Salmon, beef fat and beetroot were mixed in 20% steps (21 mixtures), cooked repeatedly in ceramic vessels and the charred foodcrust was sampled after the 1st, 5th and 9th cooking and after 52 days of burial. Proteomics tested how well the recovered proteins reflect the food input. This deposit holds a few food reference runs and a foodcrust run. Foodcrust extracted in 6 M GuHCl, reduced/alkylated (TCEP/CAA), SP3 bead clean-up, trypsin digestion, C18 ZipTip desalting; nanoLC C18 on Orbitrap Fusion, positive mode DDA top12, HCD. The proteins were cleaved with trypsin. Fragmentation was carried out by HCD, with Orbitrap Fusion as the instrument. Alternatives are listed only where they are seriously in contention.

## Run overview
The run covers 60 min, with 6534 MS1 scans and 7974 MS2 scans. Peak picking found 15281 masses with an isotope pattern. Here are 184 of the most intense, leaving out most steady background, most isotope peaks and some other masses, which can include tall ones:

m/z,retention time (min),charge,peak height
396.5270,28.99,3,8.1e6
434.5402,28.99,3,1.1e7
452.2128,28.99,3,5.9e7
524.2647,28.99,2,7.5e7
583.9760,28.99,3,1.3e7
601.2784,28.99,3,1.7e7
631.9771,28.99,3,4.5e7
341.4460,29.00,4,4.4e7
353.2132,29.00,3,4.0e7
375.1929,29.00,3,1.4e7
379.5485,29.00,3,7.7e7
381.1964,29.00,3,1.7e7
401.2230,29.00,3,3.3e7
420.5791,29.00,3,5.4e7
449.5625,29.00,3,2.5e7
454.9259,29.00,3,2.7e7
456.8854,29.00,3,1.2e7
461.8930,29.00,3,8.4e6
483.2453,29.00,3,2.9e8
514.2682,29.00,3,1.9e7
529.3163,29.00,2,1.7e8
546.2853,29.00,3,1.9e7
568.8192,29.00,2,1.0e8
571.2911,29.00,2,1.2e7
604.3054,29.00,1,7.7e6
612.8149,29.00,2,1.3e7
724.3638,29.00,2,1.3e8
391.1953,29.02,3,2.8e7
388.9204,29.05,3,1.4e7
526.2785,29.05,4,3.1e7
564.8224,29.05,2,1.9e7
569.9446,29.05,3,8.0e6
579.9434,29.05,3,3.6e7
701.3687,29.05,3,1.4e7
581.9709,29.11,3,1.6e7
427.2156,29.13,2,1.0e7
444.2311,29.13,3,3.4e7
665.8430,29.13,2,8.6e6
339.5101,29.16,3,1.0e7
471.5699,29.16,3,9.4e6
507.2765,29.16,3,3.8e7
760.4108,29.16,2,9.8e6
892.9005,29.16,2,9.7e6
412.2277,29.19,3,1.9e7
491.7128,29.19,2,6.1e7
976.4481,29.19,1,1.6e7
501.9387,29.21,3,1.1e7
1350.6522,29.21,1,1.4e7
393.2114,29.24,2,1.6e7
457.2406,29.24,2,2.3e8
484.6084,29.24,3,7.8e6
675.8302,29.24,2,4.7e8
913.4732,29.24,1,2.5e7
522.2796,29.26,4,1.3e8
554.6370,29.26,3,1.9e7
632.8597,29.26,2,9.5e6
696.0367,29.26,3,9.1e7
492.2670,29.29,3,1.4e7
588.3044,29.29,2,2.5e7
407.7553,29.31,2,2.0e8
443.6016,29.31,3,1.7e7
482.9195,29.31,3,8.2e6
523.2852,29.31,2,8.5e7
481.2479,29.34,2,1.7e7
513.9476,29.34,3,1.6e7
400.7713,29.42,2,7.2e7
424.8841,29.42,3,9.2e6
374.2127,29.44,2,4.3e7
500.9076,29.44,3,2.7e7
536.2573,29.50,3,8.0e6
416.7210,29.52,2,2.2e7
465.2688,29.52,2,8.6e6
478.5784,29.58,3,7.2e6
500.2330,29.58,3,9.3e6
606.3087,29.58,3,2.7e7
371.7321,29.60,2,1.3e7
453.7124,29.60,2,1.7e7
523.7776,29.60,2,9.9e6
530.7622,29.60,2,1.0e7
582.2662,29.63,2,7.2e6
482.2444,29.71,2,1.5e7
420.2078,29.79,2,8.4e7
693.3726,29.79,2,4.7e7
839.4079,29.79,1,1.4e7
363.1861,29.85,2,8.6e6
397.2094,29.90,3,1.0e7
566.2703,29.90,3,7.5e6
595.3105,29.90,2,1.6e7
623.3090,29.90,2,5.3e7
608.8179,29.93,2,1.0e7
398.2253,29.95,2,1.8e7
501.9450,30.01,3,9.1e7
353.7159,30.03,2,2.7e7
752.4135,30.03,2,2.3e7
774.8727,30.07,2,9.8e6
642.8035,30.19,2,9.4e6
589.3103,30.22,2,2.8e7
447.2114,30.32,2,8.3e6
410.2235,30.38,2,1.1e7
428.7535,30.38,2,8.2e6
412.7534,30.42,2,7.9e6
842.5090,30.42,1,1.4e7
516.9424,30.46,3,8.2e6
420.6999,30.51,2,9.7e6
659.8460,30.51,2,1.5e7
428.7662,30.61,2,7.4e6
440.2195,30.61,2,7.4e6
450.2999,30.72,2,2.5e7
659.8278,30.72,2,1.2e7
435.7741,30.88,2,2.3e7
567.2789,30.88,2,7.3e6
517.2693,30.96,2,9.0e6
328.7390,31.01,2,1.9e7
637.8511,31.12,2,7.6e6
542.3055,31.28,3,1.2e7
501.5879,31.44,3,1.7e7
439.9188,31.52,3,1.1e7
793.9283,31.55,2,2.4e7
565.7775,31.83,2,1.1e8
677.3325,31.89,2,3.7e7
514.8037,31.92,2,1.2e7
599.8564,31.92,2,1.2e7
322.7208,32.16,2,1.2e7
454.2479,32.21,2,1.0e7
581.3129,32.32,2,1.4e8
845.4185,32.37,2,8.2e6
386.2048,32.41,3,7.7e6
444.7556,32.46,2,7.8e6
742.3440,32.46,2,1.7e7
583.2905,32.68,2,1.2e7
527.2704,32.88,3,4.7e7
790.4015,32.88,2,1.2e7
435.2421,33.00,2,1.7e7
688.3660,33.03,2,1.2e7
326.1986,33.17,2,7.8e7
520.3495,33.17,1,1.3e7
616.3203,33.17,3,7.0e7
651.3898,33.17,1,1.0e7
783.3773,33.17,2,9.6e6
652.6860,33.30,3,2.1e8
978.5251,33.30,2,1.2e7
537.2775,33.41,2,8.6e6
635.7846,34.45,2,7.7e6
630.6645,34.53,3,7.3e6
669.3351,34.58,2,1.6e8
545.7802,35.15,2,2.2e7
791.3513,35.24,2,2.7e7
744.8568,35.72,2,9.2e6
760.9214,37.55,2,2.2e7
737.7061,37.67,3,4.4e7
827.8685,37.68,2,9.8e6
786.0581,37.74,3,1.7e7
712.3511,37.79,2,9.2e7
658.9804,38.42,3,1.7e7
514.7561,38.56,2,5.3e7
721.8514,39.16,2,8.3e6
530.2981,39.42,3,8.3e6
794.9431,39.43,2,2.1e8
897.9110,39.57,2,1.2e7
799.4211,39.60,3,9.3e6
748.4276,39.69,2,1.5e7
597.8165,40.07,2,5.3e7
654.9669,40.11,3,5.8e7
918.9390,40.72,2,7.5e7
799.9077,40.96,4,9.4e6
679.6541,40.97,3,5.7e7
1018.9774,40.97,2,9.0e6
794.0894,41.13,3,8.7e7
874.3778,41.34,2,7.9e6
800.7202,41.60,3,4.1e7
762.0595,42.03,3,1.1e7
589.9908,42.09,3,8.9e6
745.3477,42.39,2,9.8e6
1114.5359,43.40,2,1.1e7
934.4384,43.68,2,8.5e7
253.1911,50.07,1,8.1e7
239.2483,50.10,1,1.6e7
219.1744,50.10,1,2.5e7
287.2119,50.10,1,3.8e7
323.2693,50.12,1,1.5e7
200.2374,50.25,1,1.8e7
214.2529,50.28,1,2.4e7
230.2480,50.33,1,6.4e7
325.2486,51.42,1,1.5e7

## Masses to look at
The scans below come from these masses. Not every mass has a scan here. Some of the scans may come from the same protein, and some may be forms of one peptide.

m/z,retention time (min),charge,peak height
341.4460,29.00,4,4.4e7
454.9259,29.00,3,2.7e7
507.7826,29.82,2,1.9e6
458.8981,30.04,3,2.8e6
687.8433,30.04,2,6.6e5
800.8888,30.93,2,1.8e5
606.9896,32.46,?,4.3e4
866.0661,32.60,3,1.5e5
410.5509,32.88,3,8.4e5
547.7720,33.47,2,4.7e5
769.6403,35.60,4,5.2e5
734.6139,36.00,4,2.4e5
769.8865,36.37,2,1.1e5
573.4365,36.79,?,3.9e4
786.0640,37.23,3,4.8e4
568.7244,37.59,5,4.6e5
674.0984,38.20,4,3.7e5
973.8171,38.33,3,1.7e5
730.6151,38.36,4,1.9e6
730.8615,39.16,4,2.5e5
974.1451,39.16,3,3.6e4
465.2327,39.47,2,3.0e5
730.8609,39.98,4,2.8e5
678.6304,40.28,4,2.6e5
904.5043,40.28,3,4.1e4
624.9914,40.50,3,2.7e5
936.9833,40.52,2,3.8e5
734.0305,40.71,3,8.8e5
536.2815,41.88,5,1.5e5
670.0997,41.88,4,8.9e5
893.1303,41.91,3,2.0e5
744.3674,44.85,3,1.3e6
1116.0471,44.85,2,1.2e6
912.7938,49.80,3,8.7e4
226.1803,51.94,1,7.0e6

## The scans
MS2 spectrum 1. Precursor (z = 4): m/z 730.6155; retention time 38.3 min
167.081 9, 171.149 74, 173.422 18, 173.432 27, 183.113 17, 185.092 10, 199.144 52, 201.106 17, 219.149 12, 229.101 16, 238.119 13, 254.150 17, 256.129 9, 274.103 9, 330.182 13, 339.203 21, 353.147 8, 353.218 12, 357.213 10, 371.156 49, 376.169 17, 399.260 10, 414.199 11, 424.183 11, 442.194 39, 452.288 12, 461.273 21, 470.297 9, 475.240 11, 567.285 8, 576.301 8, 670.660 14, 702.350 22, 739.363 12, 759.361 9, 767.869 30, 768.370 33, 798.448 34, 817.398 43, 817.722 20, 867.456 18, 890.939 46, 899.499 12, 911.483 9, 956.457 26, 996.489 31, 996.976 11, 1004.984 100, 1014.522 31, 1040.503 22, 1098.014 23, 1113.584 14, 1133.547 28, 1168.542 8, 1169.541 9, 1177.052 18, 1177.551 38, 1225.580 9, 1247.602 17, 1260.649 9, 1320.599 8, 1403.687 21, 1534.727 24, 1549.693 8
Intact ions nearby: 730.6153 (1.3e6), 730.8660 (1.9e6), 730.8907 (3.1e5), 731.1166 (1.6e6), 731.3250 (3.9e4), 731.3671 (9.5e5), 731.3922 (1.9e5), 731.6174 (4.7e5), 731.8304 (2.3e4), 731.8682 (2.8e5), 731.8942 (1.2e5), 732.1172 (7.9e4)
Best match: VVISAPSADAPMFVMGVNHEKYDNSLK (prob. 0.99)
Ion assignments: 167.08 [int. PS-H2O]; 171.15 [a2]; 185.09 [int. PS]; 199.14 [b2]; 201.11 [int. PM-CO]; 229.10 [int. PM]; 238.12 [int. SAP-H2O]; 256.13 [int. SAP]; 274.10 [int. SAD]; 371.16 [int. PSAD]; 376.17 [int. PMF]; 399.26 [b4]; 442.19 [int. PSADA]; 452.29 [b5-H2O]; 461.27 [y4]; 470.30 [b5]; 475.24 [int. PMFV]; 567.29 [y9++]; 576.30 [y5]; 702.35 [y12++]; 739.36 [y6]; 759.36 [y13-NH3++]; 767.87 [y13++]; 768.37 [y13++ 13C]; 817.40 [y14++]; 867.46 [y7]; 890.94 [y15++]; 911.48 [b10]; 956.46 [y16++]; 1004.98 [y17++]; 1040.50 [y18++]; 1098.01 [y19++]; 1168.54 [y21-NH3++]; 1177.05 [y21++]; 1177.55 [y21++ 13C]; 1225.58 [y22++]; 1247.60 [y10]; 1403.69 [y12]; 1534.73 [y13]
Looks chimeric with: VTFVDTPGIIENR (2+), giving 798.45 [y7]; 899.50 [y8]; 1014.52 [y9]; 1113.58 [y10]

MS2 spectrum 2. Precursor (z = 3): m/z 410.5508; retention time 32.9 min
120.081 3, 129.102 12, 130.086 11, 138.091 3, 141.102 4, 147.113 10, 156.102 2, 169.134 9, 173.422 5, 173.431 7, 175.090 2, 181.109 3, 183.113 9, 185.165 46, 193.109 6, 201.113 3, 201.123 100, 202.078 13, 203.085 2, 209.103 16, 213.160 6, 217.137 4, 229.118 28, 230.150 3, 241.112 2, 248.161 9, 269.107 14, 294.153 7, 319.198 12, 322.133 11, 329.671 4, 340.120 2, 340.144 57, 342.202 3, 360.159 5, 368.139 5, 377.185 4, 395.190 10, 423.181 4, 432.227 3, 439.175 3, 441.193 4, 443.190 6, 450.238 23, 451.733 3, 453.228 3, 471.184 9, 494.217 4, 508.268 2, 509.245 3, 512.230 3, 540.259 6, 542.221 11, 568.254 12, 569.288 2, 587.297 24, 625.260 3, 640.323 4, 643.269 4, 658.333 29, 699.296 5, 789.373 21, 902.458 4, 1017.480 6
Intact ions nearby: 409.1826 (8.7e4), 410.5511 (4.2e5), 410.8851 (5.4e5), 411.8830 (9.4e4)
Best match: VIDLMAHMATK (prob. 0.99)
Ion assignments: 129.10 [y1-H2O]; 130.09 [y1-NH3]; 147.11 [y1]; 185.17 [a2]; 213.16 [b2]; 230.15 [y2-H2O]; 248.16 [y2]; 294.15 [y5++]; 319.20 [y3]; 329.67 [y6++]; 340.14 [int. MAH]; 342.20 [int. IDL]; 360.16 [int. DLM]; 395.19 [y7++]; 432.23 [y4-H2O]; 441.19 [int. HMAT]; 450.24 [y4]; 451.73 [y8++]; 453.23 [int. LMAH]; 471.18 [int. MAHM]; 509.25 [y9++]; 569.29 [y5-H2O]; 587.30 [y5]; 640.32 [y6-H2O]; 658.33 [y6]; 789.37 [y7]; 902.46 [y8]; 1017.48 [y9]

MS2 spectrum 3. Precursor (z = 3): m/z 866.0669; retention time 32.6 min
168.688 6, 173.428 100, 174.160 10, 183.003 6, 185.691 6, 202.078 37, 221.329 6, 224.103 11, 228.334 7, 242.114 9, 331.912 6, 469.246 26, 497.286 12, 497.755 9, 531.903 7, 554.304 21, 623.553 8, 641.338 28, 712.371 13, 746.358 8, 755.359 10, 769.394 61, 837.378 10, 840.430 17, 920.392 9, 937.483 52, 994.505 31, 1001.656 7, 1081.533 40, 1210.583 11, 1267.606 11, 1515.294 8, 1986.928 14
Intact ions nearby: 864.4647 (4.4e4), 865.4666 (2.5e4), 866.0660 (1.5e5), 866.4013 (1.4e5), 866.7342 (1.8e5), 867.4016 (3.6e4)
Best match: GFTGMQGPSGPAGPSGESGPAGASGPAGPR (prob. 0.90)
Ion assignments: 224.10 [int. GPS-H2O]; 242.11 [int. GPS]; 469.25 [y11++]; 497.29 [y5]; 497.76 [y12++]; 554.30 [y6]; 641.34 [y7]; 712.37 [y8]; 769.39 [y9]; 840.43 [y10]; 920.39 [b10]; 937.48 [y11]; 994.51 [y12]; 1081.53 [y13]; 1210.58 [y14]; 1267.61 [y15]

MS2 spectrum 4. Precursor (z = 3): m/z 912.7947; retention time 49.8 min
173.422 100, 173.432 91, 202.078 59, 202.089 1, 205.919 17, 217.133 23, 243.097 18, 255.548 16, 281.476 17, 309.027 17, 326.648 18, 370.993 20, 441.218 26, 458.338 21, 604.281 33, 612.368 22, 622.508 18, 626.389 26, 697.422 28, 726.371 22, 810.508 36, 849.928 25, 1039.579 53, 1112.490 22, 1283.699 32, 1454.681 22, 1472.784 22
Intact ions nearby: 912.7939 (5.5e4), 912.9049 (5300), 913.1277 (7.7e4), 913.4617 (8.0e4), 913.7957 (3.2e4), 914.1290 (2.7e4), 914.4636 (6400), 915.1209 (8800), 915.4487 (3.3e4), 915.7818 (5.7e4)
Best match: KGVEIVAINDPFIDLDYMVYM[+15.9949]FK (prob. 0.90)
Ion assignments: 441.22 [y3]; 604.28 [y4]; 626.39 [b6]; 697.42 [b7]; 810.51 [b8]; 1039.58 [b10]; 1112.49 [y8]; 1283.70 [b12]

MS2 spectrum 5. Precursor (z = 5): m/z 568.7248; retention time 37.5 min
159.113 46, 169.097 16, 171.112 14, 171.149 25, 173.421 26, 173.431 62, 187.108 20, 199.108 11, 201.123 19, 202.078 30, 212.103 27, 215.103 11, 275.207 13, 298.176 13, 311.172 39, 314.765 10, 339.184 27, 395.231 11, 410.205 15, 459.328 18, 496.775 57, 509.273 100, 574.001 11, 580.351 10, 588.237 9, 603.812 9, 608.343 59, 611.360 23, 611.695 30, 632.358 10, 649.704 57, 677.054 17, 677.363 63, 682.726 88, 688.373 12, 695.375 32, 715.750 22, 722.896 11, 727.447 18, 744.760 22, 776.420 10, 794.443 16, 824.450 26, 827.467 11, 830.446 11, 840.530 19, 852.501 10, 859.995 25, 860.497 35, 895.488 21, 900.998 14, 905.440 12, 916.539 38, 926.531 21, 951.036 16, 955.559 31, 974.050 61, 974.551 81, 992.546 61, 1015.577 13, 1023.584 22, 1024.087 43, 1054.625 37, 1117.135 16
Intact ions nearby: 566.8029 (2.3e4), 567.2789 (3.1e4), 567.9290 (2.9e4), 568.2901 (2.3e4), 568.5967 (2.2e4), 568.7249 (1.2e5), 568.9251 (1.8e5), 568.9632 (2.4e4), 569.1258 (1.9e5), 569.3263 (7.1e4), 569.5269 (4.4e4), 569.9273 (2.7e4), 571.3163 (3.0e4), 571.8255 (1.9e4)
Best match: VPTPNVSVVDLTVRLEKPASYDAIKK (prob. 0.99)
Ion assignments: 159.11 [int. VS-CO]; 169.10 [int. PA]; 171.11 [int. PT-CO]; 187.11 [int. VS]; 199.11 [int. PT]; 201.12 [int. TV]; 212.10 [int. PN]; 215.10 [int. VD]; 275.21 [y2]; 298.18 [b3]; 311.17 [int. PNV]; 395.23 [b4]; 410.21 [int. PTPN]; 459.33 [y4]; 496.78 [y9++]; 509.27 [b5]; 608.34 [b6]; 611.36 [y16+++]; 611.70 [y16+++ 13C]; 649.70 [y17+++]; 677.36 [b7-H2O]; 682.73 [y18+++]; 695.38 [b7]; 715.75 [y19+++]; 744.76 [y20+++]; 794.44 [b8]; 824.45 [y7]; 860.00 [y15++]; 860.50 [y15++ 13C]; 895.49 [y8]; 916.54 [y16++]; 974.05 [y17++]; 974.55 [y17++ 13C]; 992.55 [y9]; 1023.58 [y18++]; 1024.09 [y18++ 13C]

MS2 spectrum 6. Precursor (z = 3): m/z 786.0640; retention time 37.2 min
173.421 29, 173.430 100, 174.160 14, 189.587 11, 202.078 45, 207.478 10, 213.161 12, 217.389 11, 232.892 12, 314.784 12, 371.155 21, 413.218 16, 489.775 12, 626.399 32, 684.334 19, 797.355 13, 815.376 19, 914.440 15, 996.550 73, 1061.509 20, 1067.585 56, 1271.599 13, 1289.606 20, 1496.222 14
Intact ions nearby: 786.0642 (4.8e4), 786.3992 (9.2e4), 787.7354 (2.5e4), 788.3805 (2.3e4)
Best match: RVVISAPSADAPMFVMGVN[+0.9840]HEK (prob. 0.85)
Ion assignments: 213.16 [int. VI]; 371.16 [int. PSAD]; 413.22 [y3]; 489.78 [b10-H2O++]; 626.40 [b6]; 684.33 [y6]; 797.36 [y7-H2O]; 815.38 [y7]; 914.44 [y8]; 996.55 [b10]; 1061.51 [y9]; 1067.59 [b11]; 1271.60 [y11-H2O]; 1289.61 [y11]

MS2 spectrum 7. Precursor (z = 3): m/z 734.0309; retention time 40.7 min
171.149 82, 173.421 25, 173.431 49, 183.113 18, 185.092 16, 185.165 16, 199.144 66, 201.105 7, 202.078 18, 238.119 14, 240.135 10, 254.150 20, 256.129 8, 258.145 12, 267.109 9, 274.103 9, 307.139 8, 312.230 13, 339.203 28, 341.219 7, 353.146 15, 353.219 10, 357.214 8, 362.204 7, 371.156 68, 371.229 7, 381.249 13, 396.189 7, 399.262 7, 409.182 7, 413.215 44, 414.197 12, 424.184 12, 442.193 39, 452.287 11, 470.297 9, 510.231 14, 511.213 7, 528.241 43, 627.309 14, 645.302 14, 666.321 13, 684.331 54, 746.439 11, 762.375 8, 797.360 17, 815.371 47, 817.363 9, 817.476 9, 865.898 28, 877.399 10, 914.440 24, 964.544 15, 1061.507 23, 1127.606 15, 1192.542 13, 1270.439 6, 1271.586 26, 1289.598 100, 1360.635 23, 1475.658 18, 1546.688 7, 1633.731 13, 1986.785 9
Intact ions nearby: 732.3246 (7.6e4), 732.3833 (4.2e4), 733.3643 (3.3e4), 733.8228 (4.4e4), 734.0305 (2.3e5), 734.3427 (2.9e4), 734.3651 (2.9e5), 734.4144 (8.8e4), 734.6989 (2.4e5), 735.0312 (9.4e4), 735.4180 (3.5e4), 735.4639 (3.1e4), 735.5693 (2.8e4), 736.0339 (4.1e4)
Compared with scan 6, the neutral mass is about 156.10 Da lighter. Recurring here: scan 6's y3, y6, y7, y8, y9 and y11. Moved by the same mass: that scan's b6 to 470.30 (b5 here).
Best match: VVISAPSADAPMFVMGVN[+0.9840]HEK (prob. 0.90)
Ion assignments: 171.15 [a2]; 185.09 [int. PS]; 199.14 [b2]; 238.12 [int. SAP-H2O]; 256.13 [int. SAP]; 258.15 [y2-H2O]; 267.11 [int. HE]; 274.10 [int. SAD]; 312.23 [b3]; 371.16 [int. PSAD]; 371.23 [int. VISA]; 381.25 [b4-H2O]; 396.19 [y3-NH3]; 399.26 [b4]; 409.18 [int. GVN[+0.9840]H]; 413.22 [y3]; 442.19 [int. PSADA]; 452.29 [b5-H2O]; 470.30 [b5]; 510.23 [y4-H2O]; 511.21 [y4-NH3]; 528.24 [y4]; 627.31 [y5]; 645.30 [y11++]; 666.32 [y6-H2O]; 684.33 [y6]; 797.36 [y7-H2O]; 815.37 [y7]; 817.36 [y15++]; 865.90 [y16++]; 914.44 [y8]; 1061.51 [y9]; 1192.54 [y10]; 1271.59 [y11-H2O]; 1289.60 [y11]; 1360.64 [y12]; 1475.66 [y13]; 1546.69 [y14]; 1633.73 [y15]

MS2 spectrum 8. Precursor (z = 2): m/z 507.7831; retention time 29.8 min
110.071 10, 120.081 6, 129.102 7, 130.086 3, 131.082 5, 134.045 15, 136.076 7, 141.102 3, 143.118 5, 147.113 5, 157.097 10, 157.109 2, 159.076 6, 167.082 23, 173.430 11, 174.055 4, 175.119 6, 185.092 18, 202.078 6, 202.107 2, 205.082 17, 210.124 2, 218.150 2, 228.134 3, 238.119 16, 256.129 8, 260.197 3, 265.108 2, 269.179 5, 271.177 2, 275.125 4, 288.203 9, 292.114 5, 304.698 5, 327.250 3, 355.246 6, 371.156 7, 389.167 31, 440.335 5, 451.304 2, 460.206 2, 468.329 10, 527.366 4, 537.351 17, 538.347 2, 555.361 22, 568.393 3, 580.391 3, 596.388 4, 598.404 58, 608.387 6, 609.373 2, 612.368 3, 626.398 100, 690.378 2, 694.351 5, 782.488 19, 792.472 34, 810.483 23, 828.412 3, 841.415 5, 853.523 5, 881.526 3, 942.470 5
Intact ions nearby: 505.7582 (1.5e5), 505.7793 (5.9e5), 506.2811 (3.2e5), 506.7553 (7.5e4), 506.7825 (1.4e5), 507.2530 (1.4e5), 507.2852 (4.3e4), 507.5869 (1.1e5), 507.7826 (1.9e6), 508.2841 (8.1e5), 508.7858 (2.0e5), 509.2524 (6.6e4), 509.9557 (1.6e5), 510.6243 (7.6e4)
Best match: RVVISAPSAD (prob. 0.99)
Ion assignments: 131.08 [int. SA-CO]; 134.05 [y1]; 157.10 [int. PS-CO]; 159.08 [int. SA]; 167.08 [int. PS-H2O]; 185.09 [int. PS]; 205.08 [y2]; 238.12 [int. SAP-H2O]; 256.13 [int. SAP]; 269.18 [b5-H2O++]; 292.11 [y3]; 304.70 [b6-H2O++]; 327.25 [a3]; 355.25 [b3]; 371.16 [y4-H2O]; 389.17 [y4]; 440.34 [a4]; 451.30 [b4-NH3]; 460.21 [y5]; 468.33 [b4]; 527.37 [a5]; 537.35 [b5-H2O]; 555.36 [b5]; 598.40 [a6]; 608.39 [b6-H2O]; 609.37 [b6-NH3]; 626.40 [b6]; 782.49 [a8]; 792.47 [b8-H2O]; 810.48 [b8]; 853.52 [a9]; 881.53 [b9]

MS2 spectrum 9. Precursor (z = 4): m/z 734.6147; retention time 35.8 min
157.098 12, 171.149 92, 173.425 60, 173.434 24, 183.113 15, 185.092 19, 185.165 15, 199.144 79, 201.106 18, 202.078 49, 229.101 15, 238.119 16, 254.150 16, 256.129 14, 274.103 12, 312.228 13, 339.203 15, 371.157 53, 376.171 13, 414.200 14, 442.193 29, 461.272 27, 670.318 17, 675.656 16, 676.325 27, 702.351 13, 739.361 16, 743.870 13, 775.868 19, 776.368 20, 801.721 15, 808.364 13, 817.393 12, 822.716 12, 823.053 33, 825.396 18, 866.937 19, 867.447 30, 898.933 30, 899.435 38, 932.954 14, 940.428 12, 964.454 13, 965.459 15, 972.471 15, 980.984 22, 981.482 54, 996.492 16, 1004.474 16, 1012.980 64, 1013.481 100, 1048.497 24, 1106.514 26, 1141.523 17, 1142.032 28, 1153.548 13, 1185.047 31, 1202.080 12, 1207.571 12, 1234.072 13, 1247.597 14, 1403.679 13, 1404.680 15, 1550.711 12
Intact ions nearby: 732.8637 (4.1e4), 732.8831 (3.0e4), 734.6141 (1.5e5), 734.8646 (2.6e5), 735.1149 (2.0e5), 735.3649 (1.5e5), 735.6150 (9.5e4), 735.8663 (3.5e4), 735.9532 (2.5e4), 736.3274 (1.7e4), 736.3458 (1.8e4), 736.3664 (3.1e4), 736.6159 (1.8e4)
Against scan 1, the neutral mass is about 16.00 Da heavier. Recurring here: scan 1's b2, y4, y6, y7, y10, y12 and y12++. Moved by the same mass, divided by the ion's charge: scan 1's y13 to 1550.71, y13++ to 775.87, y14++ to 825.40, y15++ to 898.93, y16++ to 964.45.
Best match: VVISAPSADAPMFVM[+15.9949]GVNHEKYDNSLK (prob. 0.99)
Ion assignments: 171.15 [a2]; 199.14 [b2]; 238.12 [int. SAP-H2O]; 256.13 [int. SAP]; 274.10 [int. SAD]; 312.23 [b3]; 371.16 [int. PSAD]; 376.17 [int. PMF]; 442.19 [int. PSADA]; 461.27 [y4]; 675.66 [y17+++]; 702.35 [y12++]; 739.36 [y6]; 743.87 [y13-CH4SO++]; 775.87 [y13++]; 776.37 [y13++ 13C]; 822.72 [y22+++]; 823.05 [y22+++ 13C]; 825.40 [y14++]; 866.94 [y15-CH4SO++]; 867.45 [y7]; 898.93 [y15++]; 899.44 [y15++ 13C]; 964.45 [y16++]; 980.98 [y17-CH4SO++]; 996.49 [y8]; 1004.47 [y17-NH3++]; 1012.98 [y17++]; 1013.48 [y17++ 13C]; 1048.50 [y18++]; 1141.52 [y20++]; 1142.03 [y20++ 13C]; 1185.05 [y21++]; 1247.60 [y10]; 1403.68 [y12]; 1404.68 [y12 13C]; 1550.71 [y13]

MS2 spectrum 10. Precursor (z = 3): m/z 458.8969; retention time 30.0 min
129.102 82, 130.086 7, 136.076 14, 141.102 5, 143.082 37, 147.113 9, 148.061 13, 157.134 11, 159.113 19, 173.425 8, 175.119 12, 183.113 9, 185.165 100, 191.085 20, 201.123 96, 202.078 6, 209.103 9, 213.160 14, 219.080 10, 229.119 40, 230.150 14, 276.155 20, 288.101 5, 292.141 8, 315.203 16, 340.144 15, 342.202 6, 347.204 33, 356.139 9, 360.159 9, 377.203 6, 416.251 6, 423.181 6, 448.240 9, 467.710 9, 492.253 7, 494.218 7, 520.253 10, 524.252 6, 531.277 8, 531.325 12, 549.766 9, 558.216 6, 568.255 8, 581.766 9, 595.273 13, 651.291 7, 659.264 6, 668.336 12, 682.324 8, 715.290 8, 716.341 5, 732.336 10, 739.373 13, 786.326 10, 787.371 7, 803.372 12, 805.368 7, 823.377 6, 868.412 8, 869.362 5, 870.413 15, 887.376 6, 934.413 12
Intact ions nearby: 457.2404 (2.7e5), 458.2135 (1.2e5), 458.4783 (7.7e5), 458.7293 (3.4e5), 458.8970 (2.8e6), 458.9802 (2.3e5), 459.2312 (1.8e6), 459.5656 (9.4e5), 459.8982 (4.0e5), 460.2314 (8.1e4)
Compared with scan 2, the neutral mass is about 145.04 Da heavier. Shared peaks include scan 2's b2. Shifted by that mass, divided by the ion's charge: that scan's y4 to 595.27 (y5 here), y5 to 732.34 (y6 here), y6 to 803.37 (y7 here), y7 to 934.41 (y8 here), y7++ to 467.71 (y8++ here).
Best match: VIDLMAHM[+15.9949]ATKE (prob. 0.98)
Ion assignments: 148.06 [y1]; 185.17 [a2]; 213.16 [b2]; 276.16 [y2]; 340.14 [int. MAH]; 342.20 [int. IDL]; 356.14 [int. AHM[+15.9949]]; 360.16 [int. DLM]; 377.20 [y3]; 448.24 [y4]; 467.71 [y8++]; 492.25 [y9-CH4SO++]; 524.25 [y9++]; 531.28 [y5-CH4SO]; 549.77 [y10-CH4SO++]; 581.77 [y10++]; 595.27 [y5]; 668.34 [y6-CH4SO]; 732.34 [y6]; 739.37 [y7-CH4SO]; 803.37 [y7]; 870.41 [y8-CH4SO]; 934.41 [y8]

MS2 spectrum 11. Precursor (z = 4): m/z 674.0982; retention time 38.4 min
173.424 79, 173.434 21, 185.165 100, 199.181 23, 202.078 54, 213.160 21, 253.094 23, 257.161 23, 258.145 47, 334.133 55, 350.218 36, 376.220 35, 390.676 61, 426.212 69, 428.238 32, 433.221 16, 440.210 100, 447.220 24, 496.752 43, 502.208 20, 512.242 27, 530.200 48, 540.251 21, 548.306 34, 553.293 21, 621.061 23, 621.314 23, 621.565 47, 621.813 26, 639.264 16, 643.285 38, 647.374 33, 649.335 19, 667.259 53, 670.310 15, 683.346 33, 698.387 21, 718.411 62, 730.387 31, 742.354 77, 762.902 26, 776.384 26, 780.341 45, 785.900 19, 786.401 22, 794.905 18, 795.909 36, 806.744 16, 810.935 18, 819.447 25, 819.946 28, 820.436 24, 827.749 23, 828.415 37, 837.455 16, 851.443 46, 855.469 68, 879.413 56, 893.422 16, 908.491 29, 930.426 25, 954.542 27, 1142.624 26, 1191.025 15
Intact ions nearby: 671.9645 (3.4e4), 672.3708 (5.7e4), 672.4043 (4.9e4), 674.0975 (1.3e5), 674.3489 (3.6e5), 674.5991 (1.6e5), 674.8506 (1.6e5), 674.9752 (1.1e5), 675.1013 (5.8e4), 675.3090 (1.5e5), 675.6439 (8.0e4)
Best match: VIHDNYHIIEGLM[+15.9949]STVHAVTATQK (prob. 0.99)
Ion assignments: 185.17 [a2]; 213.16 [b2]; 253.09 [int. HD]; 257.16 [y2-H2O]; 258.15 [y2-NH3]; 350.22 [b3]; 376.22 [y3]; 428.24 [y8++]; 440.21 [b7++]; 496.75 [b8++]; 530.20 [int. HDNY]; 548.31 [y5]; 553.29 [b9++]; 621.06 [y22++++]; 621.31 [y22++++ 13C]; 621.57 [y22++++ 13C2]; 621.81 [y22++++ 13C3]; 647.37 [y6]; 649.34 [y23++++]; 698.39 [y14-CH4SO++]; 718.41 [y7]; 730.39 [y14++]; 742.35 [b6]; 762.90 [y15-CH4SO++]; 776.38 [b13++]; 785.90 [y15-H2O++]; 786.40 [y15-H2O++ 13C]; 794.91 [y15++]; 819.45 [y16-CH4SO++]; 819.95 [y16-CH4SO++ 13C]; 827.75 [y22+++]; 837.46 [y8-H2O]; 851.44 [y16++]; 855.47 [y8]; 879.41 [b7]; 954.54 [y9]; 1142.62 [y11]

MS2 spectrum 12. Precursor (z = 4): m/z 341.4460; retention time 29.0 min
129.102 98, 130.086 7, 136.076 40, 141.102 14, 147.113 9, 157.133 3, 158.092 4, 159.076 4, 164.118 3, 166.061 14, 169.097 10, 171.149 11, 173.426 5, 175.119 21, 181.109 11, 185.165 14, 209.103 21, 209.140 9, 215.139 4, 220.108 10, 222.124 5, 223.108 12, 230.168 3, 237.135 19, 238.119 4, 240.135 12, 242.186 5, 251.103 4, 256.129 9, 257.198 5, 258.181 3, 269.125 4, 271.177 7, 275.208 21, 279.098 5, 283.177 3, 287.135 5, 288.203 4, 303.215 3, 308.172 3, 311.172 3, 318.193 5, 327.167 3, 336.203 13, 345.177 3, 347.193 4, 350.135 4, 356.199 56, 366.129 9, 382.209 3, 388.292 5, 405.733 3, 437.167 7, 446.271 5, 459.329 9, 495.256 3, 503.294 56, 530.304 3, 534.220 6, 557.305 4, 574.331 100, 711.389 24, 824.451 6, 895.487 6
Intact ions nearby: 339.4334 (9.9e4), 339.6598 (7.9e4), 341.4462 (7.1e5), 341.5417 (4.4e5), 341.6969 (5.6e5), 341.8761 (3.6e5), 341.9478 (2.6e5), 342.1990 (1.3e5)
Against scan 5, this peptide measures about 1476.83 Da lighter. Shared peaks include that scan's y2, y4, y7 and y8.
Best match: LEKPASYDAIKK (prob. 0.90)
Ion assignments: 129.10 [y1-H2O]; 130.09 [y1-NH3]; 136.08 [Imm-Y]; 147.11 [y1]; 215.14 [a2]; 230.17 [y4++]; 257.20 [y2-H2O]; 258.18 [y2-NH3]; 275.21 [y2]; 388.29 [y3]; 459.33 [y4]; 824.45 [y7]; 895.49 [y8]

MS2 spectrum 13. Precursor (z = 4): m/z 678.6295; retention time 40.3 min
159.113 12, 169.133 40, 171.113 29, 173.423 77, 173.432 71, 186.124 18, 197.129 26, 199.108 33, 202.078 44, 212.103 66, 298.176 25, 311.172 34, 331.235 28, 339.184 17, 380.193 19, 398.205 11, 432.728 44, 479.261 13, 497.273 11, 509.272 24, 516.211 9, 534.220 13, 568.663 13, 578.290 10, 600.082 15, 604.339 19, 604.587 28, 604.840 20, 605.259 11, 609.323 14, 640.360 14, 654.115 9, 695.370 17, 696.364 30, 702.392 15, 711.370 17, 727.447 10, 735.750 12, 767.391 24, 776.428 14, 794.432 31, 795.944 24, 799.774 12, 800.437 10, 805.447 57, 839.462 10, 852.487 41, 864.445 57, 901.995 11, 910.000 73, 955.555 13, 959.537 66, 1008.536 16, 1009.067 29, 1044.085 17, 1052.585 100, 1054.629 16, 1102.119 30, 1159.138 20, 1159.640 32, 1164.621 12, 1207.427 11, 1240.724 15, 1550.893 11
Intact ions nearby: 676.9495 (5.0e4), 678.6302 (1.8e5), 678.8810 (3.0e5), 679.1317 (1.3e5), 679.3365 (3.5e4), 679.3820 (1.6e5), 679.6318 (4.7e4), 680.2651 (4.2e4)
Against scan 5, the neutral mass is about 128.10 Da lighter. Recurring here: scan 5's b3, b5, b7 and b8. Shifted by that mass, divided by the ion's charge: scan 5's y4 to 331.24 (y3 here), y7 to 696.36 (y6 here), y8 to 767.39 (y7 here), y9 to 864.45 (y8 here), y9++ to 432.73 (y8++ here).
Best match: VPTPNVSVVDLTVRLEKPASYDAIK (prob. 0.98)
Ion assignments: 169.13 [a2]; 171.11 [int. PT-CO]; 197.13 [b2]; 199.11 [int. PT]; 212.10 [int. PN]; 298.18 [b3]; 311.17 [int. PNV]; 331.24 [y3]; 398.21 [int. PNVS]; 432.73 [y8++]; 497.27 [int. PNVSV]; 509.27 [b5]; 534.22 [int. PASYD]; 568.66 [y15+++]; 604.34 [y22++++]; 604.59 [y22++++ 13C]; 604.84 [y22++++ 13C2]; 605.26 [int. PASYDA]; 609.32 [y5]; 695.37 [b7]; 696.36 [y6]; 767.39 [y7]; 776.43 [b8-H2O]; 794.43 [b8]; 795.94 [y14++]; 805.45 [y22+++]; 852.49 [y15++]; 864.45 [y8]; 910.00 [y16++]; 959.54 [y17++]; 1008.54 [b10]; 1009.07 [y18++]; 1052.59 [y19++]; 1102.12 [y20++]; 1159.14 [y21++]; 1159.64 [y21++ 13C]

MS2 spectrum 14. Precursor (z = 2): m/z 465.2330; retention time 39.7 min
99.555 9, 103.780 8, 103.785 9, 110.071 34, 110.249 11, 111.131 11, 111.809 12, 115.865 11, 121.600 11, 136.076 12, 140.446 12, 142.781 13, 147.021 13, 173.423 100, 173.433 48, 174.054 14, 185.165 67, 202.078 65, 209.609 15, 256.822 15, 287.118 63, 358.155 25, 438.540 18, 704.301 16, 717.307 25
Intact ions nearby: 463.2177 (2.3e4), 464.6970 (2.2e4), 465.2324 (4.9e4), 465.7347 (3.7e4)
Against scan 2, the neutral mass is about 300.18 Da lighter. Moved by the same mass: scan 2's y5 to 287.12 (y2 here), y6 to 358.16 (y3 here), y9 to 717.31 (y6 here).
Best match: VIDLMAHM (prob. 0.65)
Ion assignments: 110.07 [Imm-H]; 185.17 [a2]; 287.12 [y2]; 358.16 [y3]; 717.31 [y6]

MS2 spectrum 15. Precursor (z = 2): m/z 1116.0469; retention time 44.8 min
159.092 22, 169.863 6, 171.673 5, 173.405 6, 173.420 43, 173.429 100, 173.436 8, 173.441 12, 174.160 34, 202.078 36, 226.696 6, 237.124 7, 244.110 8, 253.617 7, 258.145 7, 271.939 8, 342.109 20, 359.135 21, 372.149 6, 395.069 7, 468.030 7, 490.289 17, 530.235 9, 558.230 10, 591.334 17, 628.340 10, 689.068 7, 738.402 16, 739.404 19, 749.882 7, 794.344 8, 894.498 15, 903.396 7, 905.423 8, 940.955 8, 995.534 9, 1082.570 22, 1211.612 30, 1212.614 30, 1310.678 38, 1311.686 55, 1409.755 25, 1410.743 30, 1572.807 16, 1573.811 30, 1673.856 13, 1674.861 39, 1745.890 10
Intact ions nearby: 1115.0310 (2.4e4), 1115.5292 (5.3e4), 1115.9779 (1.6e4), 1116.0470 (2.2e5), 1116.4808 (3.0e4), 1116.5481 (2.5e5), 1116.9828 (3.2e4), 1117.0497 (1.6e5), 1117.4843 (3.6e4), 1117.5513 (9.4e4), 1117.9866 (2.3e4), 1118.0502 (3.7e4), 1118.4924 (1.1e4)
Best match: WGDAGATYVVESTGVFTTIEK (prob. 0.99)
Ion assignments: 159.09 [Imm-W]; 244.11 [b2]; 258.15 [y2-H2O]; 359.14 [b3]; 490.29 [y4]; 530.24 [a6]; 558.23 [b6]; 591.33 [y5]; 738.40 [y6]; 894.50 [y8]; 903.40 [b9-H2O]; 995.53 [y9]; 1082.57 [y10]; 1211.61 [y11]; 1212.61 [y11 13C]; 1310.68 [y12]; 1311.69 [y12 13C]; 1409.76 [y13]; 1572.81 [y14]; 1673.86 [y15]

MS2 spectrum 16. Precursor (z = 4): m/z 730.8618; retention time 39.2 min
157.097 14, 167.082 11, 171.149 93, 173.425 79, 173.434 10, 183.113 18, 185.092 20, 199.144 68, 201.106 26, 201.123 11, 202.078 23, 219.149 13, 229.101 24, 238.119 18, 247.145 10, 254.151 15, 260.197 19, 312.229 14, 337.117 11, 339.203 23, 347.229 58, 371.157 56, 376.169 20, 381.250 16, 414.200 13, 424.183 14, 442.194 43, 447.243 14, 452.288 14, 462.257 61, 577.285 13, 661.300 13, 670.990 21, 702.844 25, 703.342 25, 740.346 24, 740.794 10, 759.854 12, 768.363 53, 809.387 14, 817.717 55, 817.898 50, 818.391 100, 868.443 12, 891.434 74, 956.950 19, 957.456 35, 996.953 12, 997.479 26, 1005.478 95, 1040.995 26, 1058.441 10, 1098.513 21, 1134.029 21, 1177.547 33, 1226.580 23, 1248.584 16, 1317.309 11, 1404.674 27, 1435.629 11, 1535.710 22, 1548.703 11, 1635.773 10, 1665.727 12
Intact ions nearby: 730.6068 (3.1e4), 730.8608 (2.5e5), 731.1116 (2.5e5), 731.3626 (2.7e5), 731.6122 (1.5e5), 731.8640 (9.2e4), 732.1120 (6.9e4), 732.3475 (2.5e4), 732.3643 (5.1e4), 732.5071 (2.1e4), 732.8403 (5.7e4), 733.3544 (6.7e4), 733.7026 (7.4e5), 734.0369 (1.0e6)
Compared with scan 1, the neutral mass is about 0.99 Da heavier. Shared peaks include scan 1's b2. Shifted by that mass: that scan's y4 to 462.26, y5 to 577.29, y6 to 740.35, y7 to 868.44, y10 to 1248.58.
Best match: VVISAPSADAPMFVMGVNHEKYDN[+0.9840]SLK (prob. 0.99)
Ion assignments: 157.10 [int. GV]; 167.08 [int. PS-H2O]; 171.15 [a2]; 183.11 [int. IS-H2O]; 185.09 [int. PS]; 199.14 [b2]; 201.11 [int. PM-CO]; 201.12 [int. IS]; 219.15 [int. FV-CO]; 229.10 [int. PM]; 247.15 [int. FV]; 260.20 [y2]; 312.23 [b3]; 347.23 [y3]; 371.16 [int. PSAD]; 376.17 [int. PMF]; 381.25 [b4-H2O]; 442.19 [int. PSADA]; 452.29 [b5-H2O]; 462.26 [y4]; 577.29 [y5]; 702.84 [y12++]; 703.34 [y12++ 13C]; 740.35 [y6]; 759.85 [y13-NH3++]; 768.36 [y13++]; 809.39 [y14-NH3++]; 817.72 [y22+++]; 817.90 [y14++]; 868.44 [y7]; 891.43 [y15++]; 956.95 [y16++]; 957.46 [y16++ 13C]; 997.48 [y8]; 1005.48 [y17++]; 1041.00 [y18++]; 1098.51 [y19++]; 1134.03 [y20++]; 1177.55 [y21++]; 1248.58 [y10]; 1404.67 [y12]; 1535.71 [y13]

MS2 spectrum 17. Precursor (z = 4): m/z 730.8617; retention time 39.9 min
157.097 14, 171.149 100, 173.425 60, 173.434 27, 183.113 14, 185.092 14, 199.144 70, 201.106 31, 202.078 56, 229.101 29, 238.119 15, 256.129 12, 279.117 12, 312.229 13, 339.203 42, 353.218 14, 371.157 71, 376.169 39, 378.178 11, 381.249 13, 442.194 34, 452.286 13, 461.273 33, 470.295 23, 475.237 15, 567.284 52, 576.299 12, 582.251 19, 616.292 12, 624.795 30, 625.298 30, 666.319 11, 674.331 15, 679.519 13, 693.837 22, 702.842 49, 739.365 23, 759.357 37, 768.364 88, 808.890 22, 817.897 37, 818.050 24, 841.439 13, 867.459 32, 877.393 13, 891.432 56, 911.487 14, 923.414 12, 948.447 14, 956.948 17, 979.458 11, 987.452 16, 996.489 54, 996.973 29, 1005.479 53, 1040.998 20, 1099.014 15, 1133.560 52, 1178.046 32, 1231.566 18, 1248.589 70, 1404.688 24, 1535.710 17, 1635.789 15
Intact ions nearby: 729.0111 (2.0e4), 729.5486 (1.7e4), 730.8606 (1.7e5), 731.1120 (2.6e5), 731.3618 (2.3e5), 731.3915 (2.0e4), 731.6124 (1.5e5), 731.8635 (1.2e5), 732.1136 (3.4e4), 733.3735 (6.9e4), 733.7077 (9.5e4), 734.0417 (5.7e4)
Same precursor as scan 16. A modification may sit on another residue here, which would move the fragments between the two sites. Shared peaks include scan 16's y12++, y13, y13++, y14++, y15++, y16++, y17++ and y18++.
Best match: VVISAPSADAPMFVMGVN[+0.9840]HEKYDNSLK (prob. 0.99)
Ion assignments: 157.10 [int. GV]; 171.15 [a2]; 185.09 [int. PS]; 199.14 [b2]; 201.11 [int. PM-CO]; 229.10 [int. PM]; 238.12 [int. SAP-H2O]; 256.13 [int. SAP]; 279.12 [int. MF]; 312.23 [b3]; 371.16 [int. PSAD]; 376.17 [int. PMF]; 381.25 [b4-H2O]; 442.19 [int. PSADA]; 452.29 [b5-H2O]; 461.27 [y4]; 470.30 [b5]; 475.24 [int. PMFV]; 567.28 [y9++]; 576.30 [y5]; 624.80 [y10++]; 625.30 [y10++ 13C]; 674.33 [y11++]; 693.84 [y12-H2O++]; 702.84 [y12++]; 739.37 [y6]; 759.36 [y13-H2O++]; 768.36 [y13++]; 808.89 [y14-H2O++]; 817.90 [y14++]; 867.46 [y7]; 891.43 [y15++]; 911.49 [b10]; 948.45 [y16-NH3++]; 956.95 [y16++]; 996.97 [y17-NH3++]; 1005.48 [y17++]; 1041.00 [y18++]; 1133.56 [y9]; 1231.57 [y10-NH3]; 1248.59 [y10]; 1404.69 [y12]; 1535.71 [y13]

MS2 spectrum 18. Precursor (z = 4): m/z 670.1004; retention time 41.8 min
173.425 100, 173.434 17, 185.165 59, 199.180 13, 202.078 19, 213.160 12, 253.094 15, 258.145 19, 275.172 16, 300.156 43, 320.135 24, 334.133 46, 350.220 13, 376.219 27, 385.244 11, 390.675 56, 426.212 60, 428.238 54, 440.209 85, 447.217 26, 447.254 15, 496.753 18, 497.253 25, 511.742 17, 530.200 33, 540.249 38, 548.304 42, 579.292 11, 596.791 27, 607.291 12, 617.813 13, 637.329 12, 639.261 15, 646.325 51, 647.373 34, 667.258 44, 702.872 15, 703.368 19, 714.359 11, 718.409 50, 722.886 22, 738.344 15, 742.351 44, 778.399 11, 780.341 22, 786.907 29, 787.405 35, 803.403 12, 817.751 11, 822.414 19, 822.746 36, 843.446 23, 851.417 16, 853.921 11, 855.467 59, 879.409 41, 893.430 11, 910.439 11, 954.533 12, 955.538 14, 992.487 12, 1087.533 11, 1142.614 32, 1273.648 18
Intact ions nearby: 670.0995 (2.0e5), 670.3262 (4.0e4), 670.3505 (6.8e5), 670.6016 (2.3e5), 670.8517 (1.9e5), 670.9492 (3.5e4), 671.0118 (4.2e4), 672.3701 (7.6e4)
Compared with scan 11, this peptide measures about 15.99 Da lighter. Shared peaks include scan 11's y3, y5, y6, y7, y8, y8++, y9 and y11. Shifted by that mass, divided by the ion's charge: scan 11's y15++ to 786.91, y16++ to 843.45, y22+++ to 822.41.
Best match: VIHDNYHIIEGLMSTVHAVTATQK (prob. 0.99)
Ion assignments: 185.17 [a2]; 213.16 [b2]; 253.09 [int. HD]; 258.15 [y2-NH3]; 275.17 [y2]; 300.16 [int. IEG]; 350.22 [b3]; 376.22 [y3]; 428.24 [y8++]; 440.21 [b7++]; 447.25 [y4]; 496.75 [b8++]; 530.20 [int. HDNY]; 548.30 [y5]; 579.29 [b5]; 617.81 [b10++]; 637.33 [y12++]; 646.33 [b11++]; 647.37 [y6]; 702.87 [b12++]; 703.37 [b12++ 13C]; 714.36 [a6]; 718.41 [y7]; 742.35 [b6]; 778.40 [y15-NH3++]; 786.91 [y15++]; 787.41 [y15++ 13C]; 822.41 [y22+++]; 822.75 [y22+++ 13C]; 843.45 [y16++]; 851.42 [a7]; 853.92 [b15-NH3++]; 855.47 [y8]; 879.41 [b7]; 954.53 [y9]; 955.54 [y9 13C]; 992.49 [b8]; 1142.61 [y11]; 1273.65 [y12]

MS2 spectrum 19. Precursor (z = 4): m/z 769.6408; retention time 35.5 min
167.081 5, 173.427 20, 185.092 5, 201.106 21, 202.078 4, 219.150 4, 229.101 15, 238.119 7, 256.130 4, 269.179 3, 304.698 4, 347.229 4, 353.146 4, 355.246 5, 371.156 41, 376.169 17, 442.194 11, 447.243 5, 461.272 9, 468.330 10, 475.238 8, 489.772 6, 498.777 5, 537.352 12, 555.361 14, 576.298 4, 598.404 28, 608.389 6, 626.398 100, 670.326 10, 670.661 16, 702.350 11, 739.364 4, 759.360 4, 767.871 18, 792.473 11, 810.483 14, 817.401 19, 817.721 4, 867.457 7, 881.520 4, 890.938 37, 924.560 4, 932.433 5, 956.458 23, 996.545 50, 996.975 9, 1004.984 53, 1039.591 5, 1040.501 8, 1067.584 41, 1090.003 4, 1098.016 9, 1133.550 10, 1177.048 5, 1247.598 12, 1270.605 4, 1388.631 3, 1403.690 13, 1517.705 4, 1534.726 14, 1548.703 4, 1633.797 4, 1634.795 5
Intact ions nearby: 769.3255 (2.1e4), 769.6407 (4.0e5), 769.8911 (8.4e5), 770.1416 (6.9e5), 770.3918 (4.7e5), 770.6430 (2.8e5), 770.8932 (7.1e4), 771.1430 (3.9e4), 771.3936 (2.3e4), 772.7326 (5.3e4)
Against scan 1, this peptide measures about 156.10 Da heavier. Shared peaks include that scan's y13++, y14++, y15++, y16++, y17++, y18++, y19++ and y21++. Shifted by that mass: that scan's b2 to 355.25 (b3 here), b4 to 555.36 (b5 here), b5 to 626.40 (b6 here), b10 to 1067.58 (b11 here).
Best match: RVVISAPSADAPMFVMGVNHEKYDNSLK (prob. 0.99)
Ion assignments: 167.08 [int. PS-H2O]; 185.09 [int. PS]; 201.11 [int. PM-CO]; 229.10 [int. PM]; 238.12 [int. SAP-H2O]; 256.13 [int. SAP]; 269.18 [b5-H2O++]; 304.70 [b6-H2O++]; 347.23 [y3]; 355.25 [b3]; 371.16 [int. PSAD]; 376.17 [int. PMF]; 442.19 [int. PSADA]; 461.27 [y4]; 468.33 [b4]; 475.24 [int. PMFV]; 489.77 [b10-H2O++]; 498.78 [b10++]; 537.35 [b5-H2O]; 555.36 [b5]; 576.30 [y5]; 598.40 [a6]; 608.39 [b6-H2O]; 626.40 [b6]; 670.33 [y17+++]; 670.66 [y17+++ 13C]; 702.35 [y12++]; 739.36 [y6]; 759.36 [y13-NH3++]; 767.87 [y13++]; 792.47 [b8-H2O]; 810.48 [b8]; 817.40 [y14++]; 867.46 [y7]; 881.52 [b9]; 890.94 [y15++]; 956.46 [y16++]; 996.55 [b10]; 1004.98 [y17++]; 1039.59 [a11]; 1040.50 [y18++]; 1067.58 [b11]; 1098.02 [y19++]; 1133.55 [y9]; 1177.05 [y21++]; 1247.60 [y10]; 1403.69 [y12]; 1517.71 [y13-NH3]; 1534.73 [y13]; 1633.80 [y14]; 1634.80 [y14 13C]

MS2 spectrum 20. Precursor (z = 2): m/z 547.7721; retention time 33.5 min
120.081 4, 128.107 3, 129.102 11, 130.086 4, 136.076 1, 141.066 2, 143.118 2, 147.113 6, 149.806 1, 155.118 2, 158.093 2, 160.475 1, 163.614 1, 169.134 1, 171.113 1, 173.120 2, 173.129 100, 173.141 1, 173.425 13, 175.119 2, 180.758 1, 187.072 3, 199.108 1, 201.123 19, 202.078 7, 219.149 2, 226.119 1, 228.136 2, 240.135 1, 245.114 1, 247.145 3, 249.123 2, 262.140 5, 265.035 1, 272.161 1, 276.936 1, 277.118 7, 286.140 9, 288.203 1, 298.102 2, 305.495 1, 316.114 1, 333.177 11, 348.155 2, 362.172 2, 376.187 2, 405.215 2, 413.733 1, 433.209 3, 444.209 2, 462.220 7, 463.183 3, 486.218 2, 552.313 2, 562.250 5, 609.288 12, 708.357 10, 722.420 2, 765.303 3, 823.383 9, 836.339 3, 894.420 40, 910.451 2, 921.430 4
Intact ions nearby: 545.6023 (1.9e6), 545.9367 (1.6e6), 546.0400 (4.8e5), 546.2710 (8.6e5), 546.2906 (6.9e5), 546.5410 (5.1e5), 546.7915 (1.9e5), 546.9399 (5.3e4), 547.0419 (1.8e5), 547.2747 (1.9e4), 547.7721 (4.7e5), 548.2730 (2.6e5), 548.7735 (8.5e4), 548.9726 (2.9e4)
Best match: TVADVFEADK (prob. 0.99)
Ion assignments: 120.08 [Imm-F]; 129.10 [y1-H2O]; 130.09 [y1-NH3]; 143.12 [int. VA-CO]; 147.11 [y1]; 171.11 [int. VA]; 173.13 [a2]; 187.07 [int. AD]; 201.12 [b2]; 219.15 [int. VF-CO]; 245.11 [y2-NH3]; 247.15 [int. VF]; 249.12 [int. FE-CO]; 262.14 [y2]; 272.16 [b3]; 277.12 [int. FE]; 286.14 [int. VAD]; 298.10 [int. EAD-H2O]; 316.11 [int. EAD]; 333.18 [y3]; 348.16 [int. FEA]; 362.17 [int. DVF]; 376.19 [int. VFE]; 433.21 [int. ADVF]; 444.21 [y4-H2O]; 462.22 [y4]; 463.18 [int. FEAD]; 609.29 [y5]; 708.36 [y6]; 823.38 [y7]; 894.42 [y8]

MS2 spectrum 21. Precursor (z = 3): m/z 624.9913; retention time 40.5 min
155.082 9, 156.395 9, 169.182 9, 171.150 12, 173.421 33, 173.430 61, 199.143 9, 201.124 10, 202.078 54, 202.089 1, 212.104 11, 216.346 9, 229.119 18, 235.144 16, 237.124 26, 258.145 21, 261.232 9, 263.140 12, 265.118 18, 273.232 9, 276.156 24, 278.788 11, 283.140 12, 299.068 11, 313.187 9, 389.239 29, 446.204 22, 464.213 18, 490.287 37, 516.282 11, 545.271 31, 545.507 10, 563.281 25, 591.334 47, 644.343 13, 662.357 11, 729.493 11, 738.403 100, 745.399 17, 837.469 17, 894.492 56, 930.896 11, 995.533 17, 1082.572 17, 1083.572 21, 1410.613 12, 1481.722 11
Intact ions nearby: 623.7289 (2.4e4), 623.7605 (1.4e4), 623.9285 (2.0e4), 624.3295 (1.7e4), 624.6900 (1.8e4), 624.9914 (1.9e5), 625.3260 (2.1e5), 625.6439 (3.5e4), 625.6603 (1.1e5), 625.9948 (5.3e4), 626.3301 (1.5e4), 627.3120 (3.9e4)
Against scan 15, the neutral mass is about 358.13 Da lighter. Recurring here: that scan's y4, y5, y6, y8, y9 and y10.
Best match: AGATYVVESTGVFTTIEK (prob. 0.99)
Ion assignments: 171.15 [int. VV-CO]; 199.14 [int. VV]; 201.12 [int. VE-CO]; 229.12 [int. VE]; 235.14 [int. YV-CO]; 237.12 [int. TY-CO]; 258.15 [y2-H2O]; 263.14 [int. YV]; 265.12 [int. TY]; 276.16 [y2]; 283.14 [b4-H2O]; 389.24 [y3]; 446.20 [b5-H2O]; 464.21 [b5]; 490.29 [y4]; 545.27 [b6-H2O]; 563.28 [b6]; 591.33 [y5]; 644.34 [b7-H2O]; 662.36 [b7]; 738.40 [y6]; 837.47 [y7]; 894.49 [y8]; 995.53 [y9]; 1082.57 [y10]; 1083.57 [y10 13C]

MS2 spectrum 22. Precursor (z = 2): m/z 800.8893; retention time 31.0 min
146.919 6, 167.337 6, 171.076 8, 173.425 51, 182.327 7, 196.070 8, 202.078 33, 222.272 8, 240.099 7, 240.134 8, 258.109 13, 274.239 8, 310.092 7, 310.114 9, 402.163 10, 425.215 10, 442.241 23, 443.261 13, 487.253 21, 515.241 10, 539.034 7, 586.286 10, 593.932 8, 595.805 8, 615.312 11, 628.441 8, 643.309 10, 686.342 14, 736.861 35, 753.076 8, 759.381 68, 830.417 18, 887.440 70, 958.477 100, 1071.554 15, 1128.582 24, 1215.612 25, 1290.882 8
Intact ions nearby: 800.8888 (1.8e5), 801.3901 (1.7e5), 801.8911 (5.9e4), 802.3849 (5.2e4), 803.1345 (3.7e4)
Best match: GAP[+15.9949]GSSGIAGAP[+15.9949]GFP[+15.9949]GPR (prob. 0.65)
Ion assignments: 171.08 [int. P[+15.9949]G]; 240.10 [int. P[+15.9949]GS-H2O]; 258.11 [int. P[+15.9949]GS]; 402.16 [int. P[+15.9949]GSSG]; 425.22 [y4-NH3]; 442.24 [y4]; 615.31 [a8]; 643.31 [b8]; 736.86 [y16++]; 759.38 [y7]; 830.42 [y8]; 887.44 [y9]; 958.48 [y10]; 1071.55 [y11]; 1128.58 [y12]; 1215.61 [y13]

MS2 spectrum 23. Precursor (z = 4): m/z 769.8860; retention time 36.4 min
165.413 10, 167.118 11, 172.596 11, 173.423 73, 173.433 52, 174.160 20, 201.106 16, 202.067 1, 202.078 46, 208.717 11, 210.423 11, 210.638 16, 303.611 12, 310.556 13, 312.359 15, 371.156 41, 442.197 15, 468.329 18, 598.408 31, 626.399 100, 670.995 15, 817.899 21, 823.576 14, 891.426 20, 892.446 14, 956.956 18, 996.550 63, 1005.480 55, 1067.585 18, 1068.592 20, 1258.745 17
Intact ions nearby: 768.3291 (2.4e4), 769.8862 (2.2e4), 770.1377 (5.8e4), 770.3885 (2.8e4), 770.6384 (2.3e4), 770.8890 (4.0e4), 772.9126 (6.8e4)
Best match: RVVISAPSADAPMFVMGVN[+0.9840]HEKYDNSLK (prob. 0.40); alternatively RVVISAPSADAPMFVMGVNHEKYDN[+0.9840]SLK (prob. 0.35)
Too few site-determining ions to place the modification firmly.
Ion assignments (top candidate): 371.16 [int. PSAD]; 442.20 [int. PSADA]; 468.33 [b4]; 598.41 [a6]; 626.40 [b6]; 817.90 [y14++]; 891.43 [y15++]; 956.96 [y16++]; 996.55 [b10]; 1005.48 [y17++]; 1067.59 [b11]; 1068.59 [b11 13C]

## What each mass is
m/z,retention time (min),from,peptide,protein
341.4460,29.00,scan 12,LEKPASYDAIKK,gapdh
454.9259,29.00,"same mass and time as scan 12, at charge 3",LEKPASYDAIKK,gapdh
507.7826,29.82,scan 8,RVVISAPSAD,gapdh
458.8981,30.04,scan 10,VIDLMAHM[+15.9949]ATKE,gapdh
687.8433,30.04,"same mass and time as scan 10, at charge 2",VIDLMAHM[+15.9949]ATKE,gapdh
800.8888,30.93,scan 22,GAP[+15.9949]GSSGIAGAP[+15.9949]GFP[+15.9949]GPR (uncertain),"col1a1a, if the peptide is right"
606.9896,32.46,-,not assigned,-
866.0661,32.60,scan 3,GFTGMQGPSGPAGPSGESGPAGASGPAGPR,col1a1a
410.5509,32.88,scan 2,VIDLMAHMATK,gapdh
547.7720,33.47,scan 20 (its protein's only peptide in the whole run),TVADVFEADK,Serine-aspartate repeat-containing protein F isoform X1 (A0A1S3R7M6) (rests on one peptide)
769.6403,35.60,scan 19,RVVISAPSADAPMFVMGVNHEKYDNSLK,gapdh
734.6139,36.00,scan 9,VVISAPSADAPMFVM[+15.9949]GVNHEKYDNSLK,gapdh
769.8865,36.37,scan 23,RVVISAPSADAPMFVMGVN[+0.9840]HEKYDNSLK (only a guess),"gapdh, if the peptide is right"
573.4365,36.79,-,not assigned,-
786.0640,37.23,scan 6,RVVISAPSADAPMFVMGVN[+0.9840]HEK,gapdh
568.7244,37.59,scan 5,VPTPNVSVVDLTVRLEKPASYDAIKK,gapdh
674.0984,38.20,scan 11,VIHDNYHIIEGLM[+15.9949]STVHAVTATQK,a variant or close relative of gapdh
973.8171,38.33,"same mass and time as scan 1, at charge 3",VVISAPSADAPMFVMGVNHEKYDNSLK,gapdh
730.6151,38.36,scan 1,VVISAPSADAPMFVMGVNHEKYDNSLK,gapdh
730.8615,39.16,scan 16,VVISAPSADAPMFVMGVNHEKYDN[+0.9840]SLK,gapdh
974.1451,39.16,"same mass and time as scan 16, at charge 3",VVISAPSADAPMFVMGVNHEKYDN[+0.9840]SLK,gapdh
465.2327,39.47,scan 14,VIDLMAHM (uncertain),"gapdh, if the peptide is right"
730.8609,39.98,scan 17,VVISAPSADAPMFVMGVN[+0.9840]HEKYDNSLK,gapdh
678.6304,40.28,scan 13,VPTPNVSVVDLTVRLEKPASYDAIK,gapdh
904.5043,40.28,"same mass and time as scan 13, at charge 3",VPTPNVSVVDLTVRLEKPASYDAIK,gapdh
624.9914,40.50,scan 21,AGATYVVESTGVFTTIEK,gapdh
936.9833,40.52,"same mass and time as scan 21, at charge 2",AGATYVVESTGVFTTIEK,gapdh
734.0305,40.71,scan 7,VVISAPSADAPMFVMGVN[+0.9840]HEK,gapdh
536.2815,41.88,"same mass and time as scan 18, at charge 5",VIHDNYHIIEGLMSTVHAVTATQK,a variant or close relative of gapdh
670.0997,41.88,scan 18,VIHDNYHIIEGLMSTVHAVTATQK,a variant or close relative of gapdh
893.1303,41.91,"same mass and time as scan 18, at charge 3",VIHDNYHIIEGLMSTVHAVTATQK,a variant or close relative of gapdh
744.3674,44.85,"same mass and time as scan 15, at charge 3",WGDAGATYVVESTGVFTTIEK,gapdh
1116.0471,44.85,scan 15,WGDAGATYVVESTGVFTTIEK,gapdh
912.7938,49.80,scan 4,KGVEIVAINDPFIDLDYMVYM[+15.9949]FK,gapdh
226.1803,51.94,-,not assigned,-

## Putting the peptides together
- Scans 1, 2, 4, 5, 6, 7, 8, 9, 10, 11, 12, 13, 15, 16, 17, 18, 19 and 21: 14 peptides of Glyceraldehyde-3-phosphate dehydrogenase (gapdh, Q2A665, Salmo salar) or of its close relatives. Scans 14 and 23 may belong here too.